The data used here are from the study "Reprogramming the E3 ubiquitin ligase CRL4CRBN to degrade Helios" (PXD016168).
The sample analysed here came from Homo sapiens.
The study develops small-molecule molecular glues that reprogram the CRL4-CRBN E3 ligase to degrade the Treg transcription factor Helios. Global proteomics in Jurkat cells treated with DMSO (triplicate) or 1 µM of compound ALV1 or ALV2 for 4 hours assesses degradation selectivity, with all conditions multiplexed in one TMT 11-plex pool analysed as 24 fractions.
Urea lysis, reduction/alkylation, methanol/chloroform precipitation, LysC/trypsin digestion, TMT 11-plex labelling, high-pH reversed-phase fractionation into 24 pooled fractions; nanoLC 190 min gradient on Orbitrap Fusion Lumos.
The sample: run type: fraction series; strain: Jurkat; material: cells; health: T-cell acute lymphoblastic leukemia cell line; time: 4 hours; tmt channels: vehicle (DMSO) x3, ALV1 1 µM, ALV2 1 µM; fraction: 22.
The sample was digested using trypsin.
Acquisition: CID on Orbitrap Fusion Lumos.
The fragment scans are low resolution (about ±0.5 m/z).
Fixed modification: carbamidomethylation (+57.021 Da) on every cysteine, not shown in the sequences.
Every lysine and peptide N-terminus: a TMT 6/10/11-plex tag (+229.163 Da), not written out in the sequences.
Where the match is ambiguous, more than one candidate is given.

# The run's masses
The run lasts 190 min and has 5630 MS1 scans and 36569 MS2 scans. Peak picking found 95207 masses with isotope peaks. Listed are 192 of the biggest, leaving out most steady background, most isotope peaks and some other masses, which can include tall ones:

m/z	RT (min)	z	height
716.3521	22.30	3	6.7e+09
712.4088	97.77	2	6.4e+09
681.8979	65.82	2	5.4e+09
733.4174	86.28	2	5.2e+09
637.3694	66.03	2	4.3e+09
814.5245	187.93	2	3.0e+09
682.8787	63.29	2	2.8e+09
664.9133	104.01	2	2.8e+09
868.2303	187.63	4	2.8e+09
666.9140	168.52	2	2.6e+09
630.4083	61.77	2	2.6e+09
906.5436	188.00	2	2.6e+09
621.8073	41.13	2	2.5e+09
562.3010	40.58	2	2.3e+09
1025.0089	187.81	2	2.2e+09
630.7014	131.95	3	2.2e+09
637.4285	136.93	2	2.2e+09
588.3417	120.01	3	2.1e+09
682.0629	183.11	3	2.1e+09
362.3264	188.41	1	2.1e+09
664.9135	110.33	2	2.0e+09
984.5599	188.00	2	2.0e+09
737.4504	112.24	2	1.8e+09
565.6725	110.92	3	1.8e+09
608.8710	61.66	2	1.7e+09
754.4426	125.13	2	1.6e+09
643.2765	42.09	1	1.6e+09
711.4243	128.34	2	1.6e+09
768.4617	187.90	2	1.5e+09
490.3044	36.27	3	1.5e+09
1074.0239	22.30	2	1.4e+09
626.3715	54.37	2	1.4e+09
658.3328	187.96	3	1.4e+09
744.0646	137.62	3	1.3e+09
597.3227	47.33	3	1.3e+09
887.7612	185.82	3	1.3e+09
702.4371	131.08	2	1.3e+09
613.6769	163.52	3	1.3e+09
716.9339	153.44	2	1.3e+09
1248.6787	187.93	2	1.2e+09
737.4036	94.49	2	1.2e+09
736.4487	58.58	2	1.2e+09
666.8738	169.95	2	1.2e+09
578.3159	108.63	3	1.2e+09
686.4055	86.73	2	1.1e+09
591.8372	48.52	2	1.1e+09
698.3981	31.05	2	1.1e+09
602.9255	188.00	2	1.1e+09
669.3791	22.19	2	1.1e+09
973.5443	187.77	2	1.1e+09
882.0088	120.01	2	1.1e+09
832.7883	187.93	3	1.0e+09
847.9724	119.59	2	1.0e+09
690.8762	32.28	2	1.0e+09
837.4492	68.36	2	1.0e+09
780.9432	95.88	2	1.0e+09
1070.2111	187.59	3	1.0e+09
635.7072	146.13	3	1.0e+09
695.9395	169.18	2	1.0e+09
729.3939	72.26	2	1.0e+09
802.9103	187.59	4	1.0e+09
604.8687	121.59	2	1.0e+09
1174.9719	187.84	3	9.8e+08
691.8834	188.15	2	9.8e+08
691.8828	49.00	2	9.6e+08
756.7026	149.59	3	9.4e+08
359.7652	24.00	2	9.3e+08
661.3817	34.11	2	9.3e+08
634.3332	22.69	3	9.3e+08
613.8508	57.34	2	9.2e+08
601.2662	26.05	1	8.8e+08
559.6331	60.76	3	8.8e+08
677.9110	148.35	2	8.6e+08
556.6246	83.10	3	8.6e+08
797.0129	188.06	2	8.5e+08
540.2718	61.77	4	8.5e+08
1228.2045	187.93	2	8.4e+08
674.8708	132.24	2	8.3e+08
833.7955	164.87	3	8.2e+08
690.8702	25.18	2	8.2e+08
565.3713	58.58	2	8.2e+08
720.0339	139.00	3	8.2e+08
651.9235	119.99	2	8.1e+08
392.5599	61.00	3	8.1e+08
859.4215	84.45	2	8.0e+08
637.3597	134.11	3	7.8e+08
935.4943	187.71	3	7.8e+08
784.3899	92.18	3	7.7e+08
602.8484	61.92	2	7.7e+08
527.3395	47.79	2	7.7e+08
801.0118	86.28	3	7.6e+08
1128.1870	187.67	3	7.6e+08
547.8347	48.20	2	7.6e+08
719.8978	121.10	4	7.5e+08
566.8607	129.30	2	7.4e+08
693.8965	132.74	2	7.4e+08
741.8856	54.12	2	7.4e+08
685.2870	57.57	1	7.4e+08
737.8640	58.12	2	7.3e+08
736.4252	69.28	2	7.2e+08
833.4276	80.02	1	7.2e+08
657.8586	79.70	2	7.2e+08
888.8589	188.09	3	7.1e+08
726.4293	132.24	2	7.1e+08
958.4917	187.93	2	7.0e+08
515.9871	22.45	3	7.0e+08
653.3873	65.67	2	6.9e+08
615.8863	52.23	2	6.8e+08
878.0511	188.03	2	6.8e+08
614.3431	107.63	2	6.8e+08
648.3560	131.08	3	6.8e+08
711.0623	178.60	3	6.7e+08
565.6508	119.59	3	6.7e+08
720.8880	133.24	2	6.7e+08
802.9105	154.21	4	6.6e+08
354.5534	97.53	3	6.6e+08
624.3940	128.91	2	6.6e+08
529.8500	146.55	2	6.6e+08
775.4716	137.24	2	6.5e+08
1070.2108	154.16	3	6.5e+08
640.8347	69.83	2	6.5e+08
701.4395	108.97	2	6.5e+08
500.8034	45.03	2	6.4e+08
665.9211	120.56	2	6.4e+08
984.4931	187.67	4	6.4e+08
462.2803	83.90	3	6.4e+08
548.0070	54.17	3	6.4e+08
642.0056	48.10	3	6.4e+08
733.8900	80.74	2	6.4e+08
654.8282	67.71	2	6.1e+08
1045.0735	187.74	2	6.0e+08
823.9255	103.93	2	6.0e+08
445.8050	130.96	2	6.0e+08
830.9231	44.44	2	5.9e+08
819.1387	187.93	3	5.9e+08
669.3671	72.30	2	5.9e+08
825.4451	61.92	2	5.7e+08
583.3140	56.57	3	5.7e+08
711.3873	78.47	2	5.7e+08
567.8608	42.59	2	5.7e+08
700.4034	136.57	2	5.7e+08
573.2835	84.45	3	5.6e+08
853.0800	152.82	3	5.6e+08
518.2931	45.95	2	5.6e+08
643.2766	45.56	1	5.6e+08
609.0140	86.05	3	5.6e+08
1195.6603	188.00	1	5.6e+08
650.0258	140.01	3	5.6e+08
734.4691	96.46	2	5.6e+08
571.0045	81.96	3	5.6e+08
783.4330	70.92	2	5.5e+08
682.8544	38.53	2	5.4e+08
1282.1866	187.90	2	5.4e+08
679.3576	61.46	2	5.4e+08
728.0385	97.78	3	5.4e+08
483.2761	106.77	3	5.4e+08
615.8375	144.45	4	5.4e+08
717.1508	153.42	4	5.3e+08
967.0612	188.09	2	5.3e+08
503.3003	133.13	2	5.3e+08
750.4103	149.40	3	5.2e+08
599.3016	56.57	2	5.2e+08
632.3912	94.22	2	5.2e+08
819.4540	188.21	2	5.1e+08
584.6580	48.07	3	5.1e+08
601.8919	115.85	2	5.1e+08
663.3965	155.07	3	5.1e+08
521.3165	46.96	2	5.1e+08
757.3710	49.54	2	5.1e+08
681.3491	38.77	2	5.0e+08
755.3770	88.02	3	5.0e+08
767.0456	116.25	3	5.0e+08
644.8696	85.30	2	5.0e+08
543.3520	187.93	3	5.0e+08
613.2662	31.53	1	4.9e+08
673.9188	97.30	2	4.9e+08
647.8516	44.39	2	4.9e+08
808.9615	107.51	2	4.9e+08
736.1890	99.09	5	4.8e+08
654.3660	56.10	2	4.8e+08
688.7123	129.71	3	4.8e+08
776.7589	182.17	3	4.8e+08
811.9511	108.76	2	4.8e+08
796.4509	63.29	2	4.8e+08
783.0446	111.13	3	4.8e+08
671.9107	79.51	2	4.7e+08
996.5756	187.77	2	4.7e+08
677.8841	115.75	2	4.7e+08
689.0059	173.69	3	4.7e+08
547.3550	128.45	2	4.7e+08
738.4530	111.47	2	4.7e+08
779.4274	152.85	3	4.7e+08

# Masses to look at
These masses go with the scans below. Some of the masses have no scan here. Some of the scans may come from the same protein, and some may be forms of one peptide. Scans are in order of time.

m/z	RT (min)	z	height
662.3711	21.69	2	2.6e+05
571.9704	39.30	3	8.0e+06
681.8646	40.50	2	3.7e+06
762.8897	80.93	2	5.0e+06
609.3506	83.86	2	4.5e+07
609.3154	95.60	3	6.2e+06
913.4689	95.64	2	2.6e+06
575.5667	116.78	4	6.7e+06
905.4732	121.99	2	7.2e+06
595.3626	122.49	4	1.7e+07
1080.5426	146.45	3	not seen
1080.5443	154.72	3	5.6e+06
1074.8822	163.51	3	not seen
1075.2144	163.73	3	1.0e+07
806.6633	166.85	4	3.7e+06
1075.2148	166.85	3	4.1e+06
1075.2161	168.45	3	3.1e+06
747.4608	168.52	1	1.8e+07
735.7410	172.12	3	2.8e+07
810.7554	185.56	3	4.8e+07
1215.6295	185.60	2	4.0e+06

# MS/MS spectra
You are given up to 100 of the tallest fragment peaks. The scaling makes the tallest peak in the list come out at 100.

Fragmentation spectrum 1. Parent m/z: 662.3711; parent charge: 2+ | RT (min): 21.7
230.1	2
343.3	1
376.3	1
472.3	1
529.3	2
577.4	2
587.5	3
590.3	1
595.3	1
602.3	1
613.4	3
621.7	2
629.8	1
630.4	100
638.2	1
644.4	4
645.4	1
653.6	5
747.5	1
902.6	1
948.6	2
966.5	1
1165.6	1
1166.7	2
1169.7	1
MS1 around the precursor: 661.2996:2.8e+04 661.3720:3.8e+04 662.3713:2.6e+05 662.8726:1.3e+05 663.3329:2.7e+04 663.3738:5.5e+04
Fragment matches: 376.3 = y1 +K; 577.4 = y3 +SN; 590.3 = a3; 653.6 = precursor-H2O++
ID: QM(ox)LESNK, 75%
Protein: AP-3 complex subunit beta-1 (AP3B1, O00203), if the peptide is right

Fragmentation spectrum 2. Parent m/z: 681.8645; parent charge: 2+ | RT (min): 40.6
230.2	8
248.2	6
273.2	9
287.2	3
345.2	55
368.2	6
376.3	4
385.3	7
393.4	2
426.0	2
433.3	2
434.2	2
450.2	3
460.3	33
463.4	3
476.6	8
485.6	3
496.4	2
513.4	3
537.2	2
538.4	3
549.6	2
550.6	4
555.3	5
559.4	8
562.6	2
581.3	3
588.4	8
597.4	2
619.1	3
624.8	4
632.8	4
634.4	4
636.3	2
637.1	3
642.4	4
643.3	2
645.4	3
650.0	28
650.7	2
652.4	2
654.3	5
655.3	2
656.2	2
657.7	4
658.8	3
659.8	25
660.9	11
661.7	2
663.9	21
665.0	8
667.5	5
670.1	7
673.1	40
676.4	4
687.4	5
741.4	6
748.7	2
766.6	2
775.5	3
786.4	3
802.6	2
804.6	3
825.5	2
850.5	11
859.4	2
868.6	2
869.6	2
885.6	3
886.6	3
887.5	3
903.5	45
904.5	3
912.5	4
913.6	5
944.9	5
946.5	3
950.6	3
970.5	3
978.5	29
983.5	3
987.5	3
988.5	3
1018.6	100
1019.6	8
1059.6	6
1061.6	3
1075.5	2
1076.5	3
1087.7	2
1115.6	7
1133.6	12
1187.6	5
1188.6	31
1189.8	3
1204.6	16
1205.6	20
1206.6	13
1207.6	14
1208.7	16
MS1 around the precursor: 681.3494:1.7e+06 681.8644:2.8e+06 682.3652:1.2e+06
Fragment matches: 385.3 = y3 +PLR; 513.4 = y4 +Q; 676.4 = y5 +Y; 775.5 = y6 +V; 903.5 = y7 +Q; 1018.6 = y8 +D; 345.2 = b1 +N(deam); 460.3 = b2 +D; 588.4 = b3 +Q; 687.4 = b4 +V; 850.5 = b5 +Y; 978.5 = b6 +Q; 1075.5 = b7 +P; 1188.6 = b8 +L; 368.2 = y3-NH3; 496.4 = y4-NH3; 673.1 = precursor-H2O++; 904.5 = y7 isotope; 1019.6 = y8 isotope; 1189.8 = b8 isotope
ID: N(deam)DQVYQPLR, 99%
Protein: T-cell surface glycoprotein CD3 delta chain (CD3D, P04234)

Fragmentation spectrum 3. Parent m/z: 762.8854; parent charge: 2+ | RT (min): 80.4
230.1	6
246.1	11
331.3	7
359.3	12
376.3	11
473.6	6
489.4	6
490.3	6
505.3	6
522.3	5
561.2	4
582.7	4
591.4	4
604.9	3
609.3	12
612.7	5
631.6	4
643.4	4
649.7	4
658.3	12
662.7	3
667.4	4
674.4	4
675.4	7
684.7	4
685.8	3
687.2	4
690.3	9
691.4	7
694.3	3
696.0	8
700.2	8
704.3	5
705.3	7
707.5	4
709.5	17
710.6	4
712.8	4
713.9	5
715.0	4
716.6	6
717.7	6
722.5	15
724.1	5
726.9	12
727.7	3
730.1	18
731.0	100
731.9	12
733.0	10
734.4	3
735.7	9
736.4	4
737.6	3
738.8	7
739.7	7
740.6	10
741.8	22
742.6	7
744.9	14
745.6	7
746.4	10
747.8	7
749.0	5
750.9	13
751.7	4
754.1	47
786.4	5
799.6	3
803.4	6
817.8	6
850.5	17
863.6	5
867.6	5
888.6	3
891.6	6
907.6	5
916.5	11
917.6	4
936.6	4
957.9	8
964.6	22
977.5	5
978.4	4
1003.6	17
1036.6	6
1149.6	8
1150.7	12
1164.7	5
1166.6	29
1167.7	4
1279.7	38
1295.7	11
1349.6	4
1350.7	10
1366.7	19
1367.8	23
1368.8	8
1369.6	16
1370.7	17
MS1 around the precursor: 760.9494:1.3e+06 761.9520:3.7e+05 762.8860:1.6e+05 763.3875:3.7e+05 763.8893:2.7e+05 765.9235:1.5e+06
Fragment matches: 246.1 = y2 +AR; 675.4 = y5 +NWE; 803.4 = y6 +Q; 916.5 = y7 +L; 1003.6 = y8 +S; 1166.6 = y9 +Y; 359.3 = b1 +Q(deam); 522.3 = b2 +Y; 609.3 = b3 +S; 722.5 = b4 +L; 850.5 = b5 +Q; 964.6 = b6 +N; 1150.7 = b7 +W; 1279.7 = b8 +E; 1350.7 = b9 +A; 658.3 = y5-NH3; 1149.6 = y9-NH3; 505.3 = b2-NH3; 591.4 = b3-H2O; 331.3 = a1; 936.6 = a6; 754.1 = precursor-H2O++; 917.6 = y7 isotope; 1167.7 = y9 isotope
ID: Q(deam)YSLQNWEAR, 99%
Protein: Glutathione synthetase (GSS, P48637)

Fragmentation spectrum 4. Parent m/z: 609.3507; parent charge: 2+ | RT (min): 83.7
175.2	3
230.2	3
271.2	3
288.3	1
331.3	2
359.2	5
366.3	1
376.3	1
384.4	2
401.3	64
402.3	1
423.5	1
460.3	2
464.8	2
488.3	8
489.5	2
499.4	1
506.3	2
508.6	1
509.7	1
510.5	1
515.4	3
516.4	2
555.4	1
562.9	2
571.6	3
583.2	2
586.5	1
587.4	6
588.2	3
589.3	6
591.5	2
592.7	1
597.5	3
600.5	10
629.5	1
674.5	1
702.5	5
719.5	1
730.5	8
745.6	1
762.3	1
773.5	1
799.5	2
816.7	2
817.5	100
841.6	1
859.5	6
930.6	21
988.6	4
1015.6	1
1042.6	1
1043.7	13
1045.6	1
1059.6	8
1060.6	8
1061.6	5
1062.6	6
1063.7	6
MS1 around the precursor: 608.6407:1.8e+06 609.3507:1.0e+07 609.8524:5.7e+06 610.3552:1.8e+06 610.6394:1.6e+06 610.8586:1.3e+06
Fragment matches: 175.2 = y1 +R; 401.3 = y3 +IL; 730.5 = y6 +TID; 859.5 = y7 +E; 359.2 = b1 +E; 488.3 = b2 +E; 589.3 = b3 +T; 702.5 = b4 +I; 817.5 = b5 +D; 930.6 = b6 +I; 1043.7 = b7 +L; 271.2 = y2-NH3; 600.5 = precursor-H2O++; 402.3 = y3 isotope; 489.5 = b2 isotope
ID: EETIDILR, 99%
Protein: Protein CIP2A (CIP2A, Q8TCG1)

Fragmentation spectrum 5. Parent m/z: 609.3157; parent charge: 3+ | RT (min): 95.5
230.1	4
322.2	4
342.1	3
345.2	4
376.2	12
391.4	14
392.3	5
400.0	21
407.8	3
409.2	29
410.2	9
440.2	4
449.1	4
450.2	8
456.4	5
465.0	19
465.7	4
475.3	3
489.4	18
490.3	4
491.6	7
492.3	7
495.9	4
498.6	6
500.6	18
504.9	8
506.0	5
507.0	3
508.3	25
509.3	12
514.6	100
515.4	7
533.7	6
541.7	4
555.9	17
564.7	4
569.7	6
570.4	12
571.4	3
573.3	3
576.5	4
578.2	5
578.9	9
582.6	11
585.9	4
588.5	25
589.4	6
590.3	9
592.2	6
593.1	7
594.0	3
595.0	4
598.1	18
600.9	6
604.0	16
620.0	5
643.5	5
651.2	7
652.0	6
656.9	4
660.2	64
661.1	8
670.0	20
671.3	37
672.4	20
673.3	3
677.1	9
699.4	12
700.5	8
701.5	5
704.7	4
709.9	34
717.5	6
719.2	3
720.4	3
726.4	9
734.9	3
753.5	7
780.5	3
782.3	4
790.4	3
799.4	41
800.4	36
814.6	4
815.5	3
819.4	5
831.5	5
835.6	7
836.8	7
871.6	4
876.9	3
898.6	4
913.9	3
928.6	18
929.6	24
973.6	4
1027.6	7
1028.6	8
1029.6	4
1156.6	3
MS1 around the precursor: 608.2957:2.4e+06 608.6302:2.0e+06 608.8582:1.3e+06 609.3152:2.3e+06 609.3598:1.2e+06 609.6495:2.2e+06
Fragment matches: 322.2 = y2 +M(ox)R; 409.2 = y3 +S; 508.3 = y4 +V; 671.3 = y5 +Y; 799.4 = y6 +Q; 570.4 = b3 +INL; 699.4 = b4 +E; 928.6 = b6 +DN; 465.0 = b6++; 1027.6 = b7 +V; 514.6 = b7++; 660.2 = b9++ +QY; 709.9 = b10++ +V; 391.4 = y6-H2O++; 410.2 = y3 isotope; 571.4 = b3 isotope; 672.4 = y5 isotope
ID: INLEDNVQYVSM(ox)R, 99%
Protein: Transcription factor E2F6 (E2F6, O75461)

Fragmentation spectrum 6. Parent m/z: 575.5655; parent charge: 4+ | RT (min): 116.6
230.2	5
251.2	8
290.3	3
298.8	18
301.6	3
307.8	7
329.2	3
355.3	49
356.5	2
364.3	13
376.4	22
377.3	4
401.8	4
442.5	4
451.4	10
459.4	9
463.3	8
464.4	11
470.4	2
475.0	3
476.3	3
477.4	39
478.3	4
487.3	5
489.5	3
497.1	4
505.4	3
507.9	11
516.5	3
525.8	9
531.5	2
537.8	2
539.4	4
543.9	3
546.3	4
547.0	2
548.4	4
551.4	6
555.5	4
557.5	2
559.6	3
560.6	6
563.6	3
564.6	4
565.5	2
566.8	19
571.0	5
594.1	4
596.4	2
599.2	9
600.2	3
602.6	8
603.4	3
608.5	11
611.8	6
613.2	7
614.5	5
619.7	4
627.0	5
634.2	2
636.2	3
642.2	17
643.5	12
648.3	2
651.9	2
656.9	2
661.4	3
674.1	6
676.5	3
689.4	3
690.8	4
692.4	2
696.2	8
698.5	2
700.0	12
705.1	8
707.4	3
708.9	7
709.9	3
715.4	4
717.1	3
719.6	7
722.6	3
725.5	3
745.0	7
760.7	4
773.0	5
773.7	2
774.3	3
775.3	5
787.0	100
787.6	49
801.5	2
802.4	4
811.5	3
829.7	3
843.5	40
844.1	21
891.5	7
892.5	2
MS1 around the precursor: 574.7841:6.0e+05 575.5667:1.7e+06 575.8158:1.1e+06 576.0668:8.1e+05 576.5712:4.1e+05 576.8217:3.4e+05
Fragment matches: 376.4 = y1 +K; 477.4 = y2 +T; 614.5 = y3 +H; 364.3 = y4++ +I; 705.1 = y9++; 566.8 = y11+++ +CE; 329.2 = b1 +V; 442.5 = b2 +L; 891.5 = b5 +CCE; 787.0 = b10++; 843.5 = b11++ +I; 608.5 = b12+++ +H; 642.2 = b13+++ +T; 459.4 = y2-H2O; 696.2 = y9-H2O++; 602.6 = b3 or b12-H2O+++; 377.3 = y1 isotope; 478.3 = y2 isotope; 892.5 = b5 isotope
ID: VLCCEWLRPEIHTK, 50% / VLCCEWLRPELHTK, 50%
Protein: Zinc finger and SCAN domain-containing protein 21 (ZSCAN21, Q9Y5A6) (or a close relative)

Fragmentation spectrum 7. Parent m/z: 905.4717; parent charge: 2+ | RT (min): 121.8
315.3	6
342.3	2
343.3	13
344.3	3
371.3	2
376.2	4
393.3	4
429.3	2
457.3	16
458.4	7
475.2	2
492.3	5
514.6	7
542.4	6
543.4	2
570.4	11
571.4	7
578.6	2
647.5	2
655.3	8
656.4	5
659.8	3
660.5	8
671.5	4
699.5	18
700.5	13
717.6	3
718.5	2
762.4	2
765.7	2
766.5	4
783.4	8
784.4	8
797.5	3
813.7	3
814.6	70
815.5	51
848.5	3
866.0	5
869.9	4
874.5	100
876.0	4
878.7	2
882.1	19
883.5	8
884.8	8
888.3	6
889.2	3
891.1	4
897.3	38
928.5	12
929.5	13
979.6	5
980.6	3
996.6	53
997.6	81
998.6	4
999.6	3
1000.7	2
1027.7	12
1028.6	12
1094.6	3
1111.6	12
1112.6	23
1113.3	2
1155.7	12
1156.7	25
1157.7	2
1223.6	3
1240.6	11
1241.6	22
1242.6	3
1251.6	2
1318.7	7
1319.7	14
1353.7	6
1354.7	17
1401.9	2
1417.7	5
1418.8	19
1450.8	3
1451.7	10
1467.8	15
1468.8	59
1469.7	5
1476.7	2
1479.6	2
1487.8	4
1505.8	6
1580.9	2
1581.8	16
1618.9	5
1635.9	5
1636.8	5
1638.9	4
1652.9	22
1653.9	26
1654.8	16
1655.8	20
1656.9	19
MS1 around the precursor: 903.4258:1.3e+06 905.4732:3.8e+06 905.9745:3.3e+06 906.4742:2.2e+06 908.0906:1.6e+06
Compared with scan 5, this peptide measures about 16.00 Da lighter. Recurring here: that scan's b3, b4, b6 and b7. Moved by the same mass: that scan's y3 to 393.3, y4 to 492.3, y5 to 655.3, y6 to 783.4.
Fragment matches: 393.3 = y3 +SMR; 492.3 = y4 +V; 655.3 = y5 +Y; 783.4 = y6 +Q; 996.6 = y8 +NV; 1111.6 = y9 +D; 1240.6 = y10 +E; 1353.7 = y11 +L; 1467.8 = y12 +N; 343.3 = b1 +I; 457.3 = b2 +N; 570.4 = b3 +L; 699.5 = b4 +E; 814.6 = b5 +D; 928.5 = b6 +N; 1027.7 = b7 +V; 1155.7 = b8 +Q; 1318.7 = b9 +Y; 1417.7 = b10 +V; 1635.9 = b12 +SM; 376.2 = y3-NH3; 475.2 = y4-NH3; 766.5 = y6-NH3; 979.6 = y8-NH3; 1094.6 = y9-NH3; 1223.6 = y10-NH3; 1450.8 = y12-NH3; 797.5 = b5-NH3; 1487.8 = b11-NH3; 1618.9 = b12-NH3; 315.3 = a1; 429.3 = a2; 542.4 = a3; 671.5 = a4; 980.6 = y8-NH3 isotope; 1636.8 = b12 isotope
ID: INLEDNVQYVSMR, 99%
Protein: Transcription factor E2F6 (E2F6, O75461)

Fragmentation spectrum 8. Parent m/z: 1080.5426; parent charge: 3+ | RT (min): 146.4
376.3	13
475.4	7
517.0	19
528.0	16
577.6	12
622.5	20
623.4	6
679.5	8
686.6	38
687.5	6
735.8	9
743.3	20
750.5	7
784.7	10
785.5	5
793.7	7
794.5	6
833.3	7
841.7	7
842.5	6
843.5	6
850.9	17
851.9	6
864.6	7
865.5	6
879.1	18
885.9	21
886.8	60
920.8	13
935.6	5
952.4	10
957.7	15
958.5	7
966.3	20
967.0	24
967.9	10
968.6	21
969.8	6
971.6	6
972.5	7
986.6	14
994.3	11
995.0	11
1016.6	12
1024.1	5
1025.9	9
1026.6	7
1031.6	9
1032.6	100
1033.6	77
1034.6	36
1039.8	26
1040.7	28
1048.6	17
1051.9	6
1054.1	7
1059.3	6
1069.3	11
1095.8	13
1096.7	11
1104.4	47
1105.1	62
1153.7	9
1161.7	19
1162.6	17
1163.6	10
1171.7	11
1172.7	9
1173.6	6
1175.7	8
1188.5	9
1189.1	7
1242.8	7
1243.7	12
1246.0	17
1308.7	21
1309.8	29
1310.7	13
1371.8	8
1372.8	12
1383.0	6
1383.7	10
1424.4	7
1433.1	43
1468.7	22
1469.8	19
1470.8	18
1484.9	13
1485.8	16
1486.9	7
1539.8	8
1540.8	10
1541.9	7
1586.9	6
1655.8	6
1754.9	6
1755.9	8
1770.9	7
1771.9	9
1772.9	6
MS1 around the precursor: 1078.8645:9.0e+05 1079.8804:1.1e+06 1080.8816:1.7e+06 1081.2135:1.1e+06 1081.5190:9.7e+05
Fragment matches: 376.3 = y1 +K; 475.4 = y2 +V; 622.5 = y3 +M(ox); 750.5 = y4 +Q; 864.6 = y5 +N; 935.6 = y6 +A; 1032.6 = y7 +P; 517.0 = y7++; 1161.7 = y8 +E; 1308.7 = y9 +F; 1468.7 = y10 +C; 1539.8 = y11 +A; 1754.9 = y13 +TN; 972.5 = b6; 1243.7 = b9 +TVA; 1372.8 = b10 +E; 1485.8 = b11 +I; 1586.9 = b12 +T; 850.9 = b13++ +N; 1771.9 = b14 +A; 886.8 = b14++; 1104.4 = b17++ +CFE; 1246.0 = b20++ +PAN; 1309.8 = b21++ +Q; 1433.1 = b23++ +M(ox)V; 957.7 = b15-H2O++; 623.4 = y3 isotope; 1033.6 = y7 isotope; 1162.6 = y8 isotope; 1469.8 = y10 isotope; 1486.9 = b11 isotope; 1772.9 = b14 isotope
ID: AYHEQ(deam)LTVAEITNACFEPANQM(ox)VK, 60% / AYHEQLTVAEITN(deam)ACFEPANQM(ox)VK, 15%
Protein: Tubulin alpha-1C chain (TUBA1C, Q9BQE3), if the peptide is right

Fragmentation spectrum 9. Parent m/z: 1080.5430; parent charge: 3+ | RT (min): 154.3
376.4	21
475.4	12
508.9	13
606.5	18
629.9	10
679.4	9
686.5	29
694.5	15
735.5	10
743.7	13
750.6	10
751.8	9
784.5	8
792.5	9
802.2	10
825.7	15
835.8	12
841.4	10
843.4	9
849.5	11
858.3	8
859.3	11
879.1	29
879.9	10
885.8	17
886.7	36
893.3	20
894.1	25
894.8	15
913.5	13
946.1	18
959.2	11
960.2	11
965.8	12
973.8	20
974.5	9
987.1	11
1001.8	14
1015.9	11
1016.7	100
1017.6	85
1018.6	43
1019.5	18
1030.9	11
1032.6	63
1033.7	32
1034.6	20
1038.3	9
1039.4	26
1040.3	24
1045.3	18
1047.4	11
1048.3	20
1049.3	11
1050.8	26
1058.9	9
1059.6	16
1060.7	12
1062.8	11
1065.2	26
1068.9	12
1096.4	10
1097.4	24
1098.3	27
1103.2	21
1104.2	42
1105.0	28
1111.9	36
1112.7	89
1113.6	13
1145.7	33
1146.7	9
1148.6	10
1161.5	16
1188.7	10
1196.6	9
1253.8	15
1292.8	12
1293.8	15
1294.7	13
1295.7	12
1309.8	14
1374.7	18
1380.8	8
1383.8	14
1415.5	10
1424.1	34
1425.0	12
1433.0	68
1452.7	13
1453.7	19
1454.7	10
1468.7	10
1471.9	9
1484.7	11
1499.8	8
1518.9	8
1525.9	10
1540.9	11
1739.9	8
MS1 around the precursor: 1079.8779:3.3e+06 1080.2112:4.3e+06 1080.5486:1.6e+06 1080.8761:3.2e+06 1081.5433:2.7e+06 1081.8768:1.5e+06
Fragment matches: 376.4 = y1 +K; 475.4 = y2 +V; 606.5 = y3 +M; 735.5 = y4 +Q(deam); 849.5 = y5 +N; 1293.8 = y9; 1453.7 = y10 +C; 1739.9 = y13 +TNA; 629.9 = b9++; 694.5 = b10++ +E; 894.1 = b14++; 1047.4 = b16++ +CF; 1111.9 = b17++ +E; 1433.0 = b23++; 1424.1 = b23-H2O++ or b23-NH3++; 1294.7 = y9 isotope; 1454.7 = y10 isotope
ID: AYH(ox)EQLTVAEITNACFEPANQ(deam)MVK, 65% / AYHEQLTVAEITNACFEPAN(deam)QM(ox)VK, 10% / AYHEQLTVAEITN(deam)ACFEPANQM(ox)VK, 10% / AYHEQ(deam)LTVAEITNACFEPANQM(ox)VK, 5%
Protein: Tubulin alpha-1C chain (TUBA1C, Q9BQE3)

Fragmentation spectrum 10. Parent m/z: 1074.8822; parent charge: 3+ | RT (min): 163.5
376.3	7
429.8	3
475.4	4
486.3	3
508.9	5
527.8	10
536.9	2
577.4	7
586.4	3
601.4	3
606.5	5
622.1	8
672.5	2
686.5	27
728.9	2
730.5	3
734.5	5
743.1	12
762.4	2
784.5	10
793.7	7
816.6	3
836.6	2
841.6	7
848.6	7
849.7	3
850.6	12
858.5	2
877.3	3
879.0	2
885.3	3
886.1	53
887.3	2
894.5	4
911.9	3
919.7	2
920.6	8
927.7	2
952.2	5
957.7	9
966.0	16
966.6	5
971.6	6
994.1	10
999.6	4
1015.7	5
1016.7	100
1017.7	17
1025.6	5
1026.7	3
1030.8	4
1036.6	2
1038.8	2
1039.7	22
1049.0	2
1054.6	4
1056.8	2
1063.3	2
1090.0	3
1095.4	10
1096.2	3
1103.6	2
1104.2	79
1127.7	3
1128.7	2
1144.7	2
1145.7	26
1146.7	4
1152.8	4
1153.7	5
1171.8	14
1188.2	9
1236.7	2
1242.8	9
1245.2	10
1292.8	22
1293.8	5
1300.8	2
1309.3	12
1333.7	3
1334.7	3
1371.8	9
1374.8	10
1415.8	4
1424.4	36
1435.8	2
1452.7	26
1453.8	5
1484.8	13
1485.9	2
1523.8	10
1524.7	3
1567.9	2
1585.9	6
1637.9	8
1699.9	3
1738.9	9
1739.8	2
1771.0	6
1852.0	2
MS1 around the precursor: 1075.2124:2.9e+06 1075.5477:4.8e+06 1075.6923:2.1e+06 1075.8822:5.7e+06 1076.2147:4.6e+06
Fragment matches: 376.3 = y1 +K; 475.4 = y2 +V; 606.5 = y3 +M; 734.5 = y4 +Q; 848.6 = y5 +N; 1016.7 = y7 +PA; 508.9 = y7++; 1145.7 = y8 +E; 1292.8 = y9 +F; 1452.7 = y10 +C; 1523.8 = y11 +A; 1637.9 = y12 +N; 1738.9 = y13 +T; 1852.0 = y14 +I; 920.6 = y22+++; 601.4 = b3 +AYH; 730.5 = b4 +E; 858.5 = b5 +Q; 429.8 = b5++; 971.6 = b6 +L; 486.3 = b6++; 1171.8 = b8 +TV; 586.4 = b8++; 1242.8 = b9 +A; 622.1 = b9++; 1371.8 = b10 +E; 686.5 = b10++; 1484.8 = b11 +I; 743.1 = b11++; 1585.9 = b12 +T; 793.7 = b12++; 1699.9 = b13 +N; 850.6 = b13++; 1771.0 = b14 +A; 886.1 = b14++; 966.0 = b15++ +C; 1039.7 = b16++ +F; 1104.2 = b17++ +E; 1152.8 = b18++ +P; 1188.2 = b19++ +A; 1245.2 = b20++ +N; 1309.3 = b21++ +Q; 1374.8 = b22++ +M; 1424.4 = b23++ +V; 999.6 = y7-NH3; 1127.7 = y8-H2O; 1054.6 = b7-H2O; 527.8 = b7-H2O++; 1153.7 = b8-H2O; 784.5 = b12-H2O++; 849.7 = y5 isotope; 1017.7 = y7 isotope; 1146.7 = y8 isotope; 1293.8 = y9 isotope; 1453.8 = y10 isotope; 1485.9 = b11 isotope; 1524.7 = y11 isotope; 1739.8 = y13 isotope
ID: AYHEQLTVAEITNACFEPANQMVK, 99%
Protein: Tubulin alpha-1C chain (TUBA1C, Q9BQE3)

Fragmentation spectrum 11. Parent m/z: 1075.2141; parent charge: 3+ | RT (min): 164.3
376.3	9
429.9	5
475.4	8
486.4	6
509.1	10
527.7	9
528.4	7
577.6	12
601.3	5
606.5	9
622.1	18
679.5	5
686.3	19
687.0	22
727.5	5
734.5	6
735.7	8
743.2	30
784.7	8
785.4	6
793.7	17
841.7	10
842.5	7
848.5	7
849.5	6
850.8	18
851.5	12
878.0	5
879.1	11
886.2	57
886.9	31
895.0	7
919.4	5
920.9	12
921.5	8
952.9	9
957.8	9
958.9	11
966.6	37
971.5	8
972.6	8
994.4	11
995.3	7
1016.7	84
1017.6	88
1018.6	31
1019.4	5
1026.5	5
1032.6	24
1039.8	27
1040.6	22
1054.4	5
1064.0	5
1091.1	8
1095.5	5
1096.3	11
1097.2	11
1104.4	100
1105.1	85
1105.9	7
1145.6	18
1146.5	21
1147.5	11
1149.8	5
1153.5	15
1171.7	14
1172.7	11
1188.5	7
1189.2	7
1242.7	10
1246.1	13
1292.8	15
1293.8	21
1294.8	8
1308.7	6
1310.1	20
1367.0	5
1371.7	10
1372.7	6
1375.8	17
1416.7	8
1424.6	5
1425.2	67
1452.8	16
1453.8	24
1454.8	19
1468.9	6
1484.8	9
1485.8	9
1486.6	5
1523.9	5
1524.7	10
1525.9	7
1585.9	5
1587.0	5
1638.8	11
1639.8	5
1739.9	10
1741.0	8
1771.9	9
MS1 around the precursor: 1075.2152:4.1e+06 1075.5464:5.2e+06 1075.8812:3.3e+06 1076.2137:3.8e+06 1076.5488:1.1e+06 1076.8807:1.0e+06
Against scan 10, the neutral mass is about 1.00 Da heavier. Shared peaks include scan 10's y5, y7, y7++, y8, y9, y10, y11 and y22+++.
Fragment matches: 376.3 = y1 +K; 475.4 = y2 +V; 606.5 = y3 +M; 734.5 = y4 +Q; 848.5 = y5 +N; 919.4 = y6 +A; 1016.7 = y7 +P; 509.1 = y7++; 1145.6 = y8 +E; 1292.8 = y9 +F; 1452.8 = y10 +C; 1523.9 = y11 +A; 1638.8 = y12 +N(deam); 1739.9 = y13 +T; 920.9 = y22+++; 601.3 = b3 +AYH; 429.9 = b5++ +EQ; 971.5 = b6 +L; 486.4 = b6++; 1171.7 = b8 +TV; 1242.7 = b9 +A; 622.1 = b9++; 1371.7 = b10 +E; 686.3 = b10++; 1484.8 = b11 +I; 743.2 = b11++; 1585.9 = b12 +T; 793.7 = b12++; 850.8 = b13++ +N(deam); 1771.9 = b14 +A; 886.2 = b14++; 966.6 = b15++ +C; 1104.4 = b17++ +FE; 1188.5 = b19++ +PA; 1310.1 = b21++ +NQ; 1424.6 = b23++ +MV; 1153.5 = b18++ or b8-H2O; 1172.7 = b8 isotope; 1372.7 = b10 isotope; 1485.8 = b11 isotope; 1587.0 = b12 isotope; 1639.8 = y12 isotope; 1741.0 = y13 isotope
ID: AYHEQLTVAEITN(deam)ACFEPANQMVK, 80%
Protein: Tubulin alpha-1C chain (TUBA1C, Q9BQE3), if the peptide is right

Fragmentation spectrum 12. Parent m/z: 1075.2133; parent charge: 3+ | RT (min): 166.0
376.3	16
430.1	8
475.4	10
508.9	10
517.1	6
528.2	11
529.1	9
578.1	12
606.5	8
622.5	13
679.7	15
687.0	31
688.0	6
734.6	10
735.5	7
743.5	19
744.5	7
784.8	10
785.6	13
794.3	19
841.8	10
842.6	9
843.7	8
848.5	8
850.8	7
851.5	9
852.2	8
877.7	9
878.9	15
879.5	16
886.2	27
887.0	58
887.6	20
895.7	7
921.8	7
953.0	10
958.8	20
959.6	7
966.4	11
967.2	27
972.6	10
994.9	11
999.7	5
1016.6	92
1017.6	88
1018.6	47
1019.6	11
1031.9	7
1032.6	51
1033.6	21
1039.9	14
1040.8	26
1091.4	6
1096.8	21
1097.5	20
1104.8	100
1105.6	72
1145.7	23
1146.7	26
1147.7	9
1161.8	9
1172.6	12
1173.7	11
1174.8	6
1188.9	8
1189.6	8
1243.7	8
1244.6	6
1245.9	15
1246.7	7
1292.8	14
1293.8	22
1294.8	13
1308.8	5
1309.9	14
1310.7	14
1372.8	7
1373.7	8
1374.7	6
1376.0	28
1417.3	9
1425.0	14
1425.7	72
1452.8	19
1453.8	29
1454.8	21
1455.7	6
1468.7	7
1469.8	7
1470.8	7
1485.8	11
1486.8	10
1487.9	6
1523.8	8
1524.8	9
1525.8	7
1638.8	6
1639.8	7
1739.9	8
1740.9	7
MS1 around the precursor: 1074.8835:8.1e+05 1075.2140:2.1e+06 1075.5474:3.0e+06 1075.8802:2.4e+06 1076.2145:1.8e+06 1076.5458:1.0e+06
Compared with scan 10, this peptide measures about 0.99 Da heavier. The peaks in common include that scan's y4, y5, y7, y7++, y8, y9, y10 and y11.
Fragment matches: 376.3 = y1 +K; 475.4 = y2 +V; 606.5 = y3 +M; 734.6 = y4 +Q; 848.5 = y5 +N; 1016.6 = y7 +PA; 508.9 = y7++; 1145.7 = y8 +E; 1292.8 = y9 +F; 1452.8 = y10 +C; 1523.8 = y11 +A; 972.6 = b6; 1172.6 = b8 +TV; 1243.7 = b9 +A; 622.5 = b9++; 1372.8 = b10 +E; 687.0 = b10++; 1485.8 = b11 +I; 743.5 = b11++; 794.3 = b12++ +T; 1039.9 = b16++; 1104.8 = b17++ +E; 1188.9 = b19++ +PA; 1245.9 = b20++ +N; 1309.9 = b21++ +Q; 1425.0 = b23++ +MV; 999.7 = y7-NH3; 1468.7 = b11-NH3; 877.7 = b14-H2O++; 1173.7 = b8 isotope; 1244.6 = b9 isotope; 1469.8 = b11-NH3 isotope; 1486.8 = b11 isotope; 1524.8 = y11 isotope
ID: AYHEQ(deam)LTVAEITNACFEPANQMVK, 90%
Protein: Tubulin alpha-1C chain (TUBA1C, Q9BQE3)

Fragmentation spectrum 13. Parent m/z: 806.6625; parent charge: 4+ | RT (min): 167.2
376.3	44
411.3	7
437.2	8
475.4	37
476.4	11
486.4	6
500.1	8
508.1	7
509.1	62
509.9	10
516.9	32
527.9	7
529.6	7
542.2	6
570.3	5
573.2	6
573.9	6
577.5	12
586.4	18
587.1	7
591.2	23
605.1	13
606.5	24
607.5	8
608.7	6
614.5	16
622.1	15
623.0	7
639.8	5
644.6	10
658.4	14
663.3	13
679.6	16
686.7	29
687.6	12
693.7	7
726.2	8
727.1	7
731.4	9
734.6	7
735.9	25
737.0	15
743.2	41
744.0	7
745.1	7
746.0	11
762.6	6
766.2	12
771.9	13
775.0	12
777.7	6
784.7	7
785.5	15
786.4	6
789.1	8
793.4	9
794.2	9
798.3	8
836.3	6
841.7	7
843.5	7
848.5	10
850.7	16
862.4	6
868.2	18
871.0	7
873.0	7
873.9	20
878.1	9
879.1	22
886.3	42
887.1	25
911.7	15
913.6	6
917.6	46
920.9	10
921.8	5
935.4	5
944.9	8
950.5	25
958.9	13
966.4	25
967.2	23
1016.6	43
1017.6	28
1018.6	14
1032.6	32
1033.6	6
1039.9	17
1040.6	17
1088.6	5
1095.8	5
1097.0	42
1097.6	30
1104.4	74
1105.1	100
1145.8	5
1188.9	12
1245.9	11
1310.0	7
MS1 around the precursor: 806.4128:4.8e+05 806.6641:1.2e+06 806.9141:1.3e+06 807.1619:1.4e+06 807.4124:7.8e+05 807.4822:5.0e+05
The same neutral mass as scan 12, at another charge. A modification may sit on another residue here, which would move the fragments between the two sites. Recurring here: that scan's b20++, y1, y2, y3, y5, y7, y7++ and y8.
Fragment matches: 376.3 = y1 +K; 475.4 = y2 +V; 606.5 = y3 +M; 848.5 = y5 +NQ; 1016.6 = y7 +PA; 509.1 = y7++; 1145.8 = y8 +E; 486.4 = b6++; 586.4 = b8++ +TV; 622.1 = b9++ +A; 686.7 = b10++ +E; 743.2 = b11++ +I; 793.4 = b12++ +T; 886.3 = b14++ +N(deam)A; 966.4 = b15++ +C; 1039.9 = b16++ +F; 1104.4 = b17++ +E; 1188.9 = b19++ +PA; 1245.9 = b20++ +N; 476.4 = y2 isotope; 607.5 = y3 isotope; 1017.6 = y7 isotope
ID: AYHEQLTVAEITN(deam)ACFEPANQMVK, 70% / AYHEQ(deam)LTVAEITNACFEPANQMVK, 10% / AYHEQLTVAEITNACFEPANQMVK with an M+1 precursor, 5%
Protein: Tubulin alpha-1C chain (TUBA1C, Q9BQE3)

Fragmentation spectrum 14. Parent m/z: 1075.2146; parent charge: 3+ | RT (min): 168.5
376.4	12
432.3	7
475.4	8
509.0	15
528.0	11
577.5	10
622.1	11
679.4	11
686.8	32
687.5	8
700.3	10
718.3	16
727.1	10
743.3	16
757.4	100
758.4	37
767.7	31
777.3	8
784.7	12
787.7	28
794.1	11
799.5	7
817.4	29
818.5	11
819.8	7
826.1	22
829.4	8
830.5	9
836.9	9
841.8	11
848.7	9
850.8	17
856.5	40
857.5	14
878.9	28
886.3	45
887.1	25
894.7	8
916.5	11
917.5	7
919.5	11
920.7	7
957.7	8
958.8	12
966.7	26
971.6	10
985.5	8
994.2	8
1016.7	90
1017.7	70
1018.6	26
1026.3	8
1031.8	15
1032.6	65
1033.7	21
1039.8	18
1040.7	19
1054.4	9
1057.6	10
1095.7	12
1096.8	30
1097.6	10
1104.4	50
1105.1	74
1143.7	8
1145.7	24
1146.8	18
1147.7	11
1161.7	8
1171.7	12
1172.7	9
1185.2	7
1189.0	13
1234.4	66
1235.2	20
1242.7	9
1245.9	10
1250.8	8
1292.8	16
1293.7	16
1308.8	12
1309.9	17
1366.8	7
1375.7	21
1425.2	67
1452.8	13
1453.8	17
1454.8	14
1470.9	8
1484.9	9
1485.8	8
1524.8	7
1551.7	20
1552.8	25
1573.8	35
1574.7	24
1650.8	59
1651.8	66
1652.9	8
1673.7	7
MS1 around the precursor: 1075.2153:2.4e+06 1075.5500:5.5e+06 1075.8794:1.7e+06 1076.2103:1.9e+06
Fragment matches: 376.4 = y1 +K; 475.4 = y2 +V; 848.7 = y5 +NQM; 919.5 = y6 +A; 1016.7 = y7 +P; 509.0 = y7++; 1145.7 = y8 +E; 1292.8 = y9 +F; 1452.8 = y10 +C; 727.1 = y10++; 819.8 = y12++ +NA; 686.8 = b10++; 794.1 = b12++ +IT; 850.8 = b13++ +N; 886.3 = b14++ +A; 966.7 = b15++ +C; 1104.4 = b17++ +FE; 1189.0 = b19++ +PA; 1245.9 = b20++ +N; 1309.9 = b21++ +Q; 830.5 = y5-H2O; 957.7 = b15-H2O++; 1095.7 = b17-H2O++; 920.7 = y6 isotope; 1017.7 = y7 isotope; 1146.8 = y8 isotope
ID: AYHEQ(deam)LTVAEITNACFEPANQMVK, 25% / AYHEQLTVAEITN(deam)ACFEPANQMVK, 25%
Protein: Tubulin alpha-1C chain (TUBA1C, Q9BQE3), if the peptide is right

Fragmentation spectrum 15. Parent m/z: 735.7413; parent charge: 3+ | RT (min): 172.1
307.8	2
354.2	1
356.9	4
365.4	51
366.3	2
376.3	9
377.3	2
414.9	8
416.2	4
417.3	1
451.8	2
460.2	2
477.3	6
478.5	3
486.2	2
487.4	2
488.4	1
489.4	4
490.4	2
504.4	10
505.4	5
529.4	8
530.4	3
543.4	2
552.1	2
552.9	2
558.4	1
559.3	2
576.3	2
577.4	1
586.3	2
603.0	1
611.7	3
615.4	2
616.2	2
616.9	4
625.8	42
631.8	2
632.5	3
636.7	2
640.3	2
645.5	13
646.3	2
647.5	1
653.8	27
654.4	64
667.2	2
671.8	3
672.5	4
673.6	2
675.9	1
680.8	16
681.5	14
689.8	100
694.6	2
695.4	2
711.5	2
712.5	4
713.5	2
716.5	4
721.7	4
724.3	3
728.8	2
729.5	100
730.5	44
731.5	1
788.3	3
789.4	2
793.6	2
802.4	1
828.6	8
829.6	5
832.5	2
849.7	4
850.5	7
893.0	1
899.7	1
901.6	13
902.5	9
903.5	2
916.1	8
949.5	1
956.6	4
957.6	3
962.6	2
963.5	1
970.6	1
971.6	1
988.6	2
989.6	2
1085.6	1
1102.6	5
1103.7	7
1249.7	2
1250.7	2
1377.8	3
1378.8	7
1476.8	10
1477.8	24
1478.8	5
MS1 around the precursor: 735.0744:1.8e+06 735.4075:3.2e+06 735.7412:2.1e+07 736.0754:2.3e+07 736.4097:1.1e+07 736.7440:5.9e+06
Fragment matches: 376.3 = y1 +K; 504.4 = y2 +Q; 632.5 = y3 +Q; 729.5 = y4 +P; 365.4 = y4++; 828.6 = y5 +V; 414.9 = y5++; 956.6 = y7 +GA; 1103.7 = y8 +F; 416.2 = b1 +W; 529.4 = b2 +I; 586.3 = b3 +G; 788.3 = b5 +SD; 901.6 = b6 +L; 1102.6 = b8 +SN; 1249.7 = b9 +F; 625.8 = b9++; 653.8 = b10++ +G; 1377.8 = b11 +A; 689.8 = b11++; 1476.8 = b12 +V; 615.4 = y3-NH3; 711.5 = y4-H2O; 712.5 = y4-NH3; 680.8 = b11-H2O++ or b11-NH3++; 377.3 = y1 isotope; 417.3 = b1 isotope; 505.4 = y2 isotope; 530.4 = b2 isotope; 713.5 = y4-NH3 isotope; 730.5 = y4 isotope; 789.4 = b5 isotope; 829.6 = y5 isotope; 902.5 = b6 isotope
ID: WIGSDLSNFGAVPQQK, 99%
Protein: Transcription factor E2F6 (E2F6, O75461)

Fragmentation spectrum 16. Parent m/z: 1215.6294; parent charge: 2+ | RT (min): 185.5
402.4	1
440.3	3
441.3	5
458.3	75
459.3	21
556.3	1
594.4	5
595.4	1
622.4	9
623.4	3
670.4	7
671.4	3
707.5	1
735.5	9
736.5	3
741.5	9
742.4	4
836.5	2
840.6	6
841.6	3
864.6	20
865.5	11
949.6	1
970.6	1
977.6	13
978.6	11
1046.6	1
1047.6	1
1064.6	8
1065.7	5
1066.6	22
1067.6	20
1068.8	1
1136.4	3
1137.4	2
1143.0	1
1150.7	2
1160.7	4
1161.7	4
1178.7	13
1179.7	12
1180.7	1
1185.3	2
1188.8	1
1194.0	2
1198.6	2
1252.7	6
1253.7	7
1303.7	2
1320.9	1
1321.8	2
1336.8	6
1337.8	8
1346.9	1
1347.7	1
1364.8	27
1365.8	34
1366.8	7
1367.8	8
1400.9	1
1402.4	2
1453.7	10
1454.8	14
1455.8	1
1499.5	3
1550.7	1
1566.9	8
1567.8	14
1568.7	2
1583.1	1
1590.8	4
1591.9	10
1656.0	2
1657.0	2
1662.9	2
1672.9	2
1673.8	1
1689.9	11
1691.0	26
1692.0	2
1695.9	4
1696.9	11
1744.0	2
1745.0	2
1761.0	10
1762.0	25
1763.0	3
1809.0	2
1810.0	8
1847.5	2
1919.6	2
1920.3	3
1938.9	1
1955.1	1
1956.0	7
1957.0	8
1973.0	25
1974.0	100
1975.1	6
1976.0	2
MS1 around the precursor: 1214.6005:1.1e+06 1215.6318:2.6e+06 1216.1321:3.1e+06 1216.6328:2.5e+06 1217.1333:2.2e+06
Fragment matches: 458.3 = y4; 670.4 = y6 +PD; 741.5 = y7 +A; 840.6 = y8 +V; 1066.6 = y10 +PE; 1252.7 = y11 +W; 1453.7 = y13 +SN; 1566.9 = y14 +L; 1695.9 = y15 +E; 459.3 = b3 +ATG; 622.4 = b4 +Y; 735.5 = b5 +L; 864.6 = b6 +E; 977.6 = b7 +L; 1064.6 = b8 +S; 1178.7 = b9 +N; 1364.8 = b10 +W; 1590.8 = b12 +PE; 1689.9 = b13 +V; 1761.0 = b14 +A; 1973.0 = b16 +PD; 440.3 = y4-H2O; 1160.7 = b9-H2O; 1161.7 = b9-NH3; 1956.0 = b16-NH3; 594.4 = a4; 836.5 = a6; 1336.8 = a10; 623.4 = b4 isotope; 671.4 = y6 isotope; 736.5 = b5 isotope; 742.4 = y7 isotope; 841.6 = y8 isotope; 865.5 = b6 isotope; 1179.7 = b9 isotope; 1957.0 = b16-NH3 isotope
ID: ATGYLELSNWPEVAPDPSVR, 99%
Protein: AP-3 complex subunit beta-1 (AP3B1, O00203)

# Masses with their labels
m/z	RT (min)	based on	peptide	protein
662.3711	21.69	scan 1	QM(ox)LESNK (uncertain)	AP3B1, if the peptide is right
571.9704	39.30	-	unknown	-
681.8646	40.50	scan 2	N(deam)DQVYQPLR	CD3D
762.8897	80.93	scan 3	Q(deam)YSLQNWEAR	GSS
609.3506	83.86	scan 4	EETIDILR	CIP2A
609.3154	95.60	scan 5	INLEDNVQYVSM(ox)R	E2F6
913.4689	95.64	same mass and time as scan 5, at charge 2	INLEDNVQYVSM(ox)R	E2F6
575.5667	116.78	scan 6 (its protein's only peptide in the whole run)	VLCCEWLRPEIHTK (I or L uncertain)	ZSCAN21 (or a close relative) (rests on one peptide)
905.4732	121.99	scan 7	INLEDNVQYVSMR	E2F6
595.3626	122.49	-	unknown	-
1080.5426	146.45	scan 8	AYHEQ(deam)LTVAEITNACFEPANQM(ox)VK (uncertain)	TUBA1C, if the peptide is right
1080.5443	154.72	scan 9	AYH(ox)EQLTVAEITNACFEPANQ(deam)MVK (site uncertain)	TUBA1C
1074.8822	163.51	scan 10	AYHEQLTVAEITNACFEPANQMVK	TUBA1C
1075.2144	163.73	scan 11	AYHEQLTVAEITN(deam)ACFEPANQMVK (uncertain)	TUBA1C, if the peptide is right
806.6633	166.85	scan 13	AYHEQLTVAEITN(deam)ACFEPANQMVK (modification uncertain)	TUBA1C
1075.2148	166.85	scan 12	AYHEQ(deam)LTVAEITNACFEPANQMVK	TUBA1C
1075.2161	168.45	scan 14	AYHEQ(deam)LTVAEITNACFEPANQMVK (only a guess)	TUBA1C, if the peptide is right
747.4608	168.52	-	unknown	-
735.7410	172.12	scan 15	WIGSDLSNFGAVPQQK	E2F6
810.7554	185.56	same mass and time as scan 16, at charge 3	ATGYLELSNWPEVAPDPSVR	AP3B1
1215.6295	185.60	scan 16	ATGYLELSNWPEVAPDPSVR	AP3B1

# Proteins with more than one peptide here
- Scans 5, 7 and 15: 2 peptides of Transcription factor E2F6 (E2F6, O75461). These scans cover residues 42-54 and 126-141 of its 281 residues.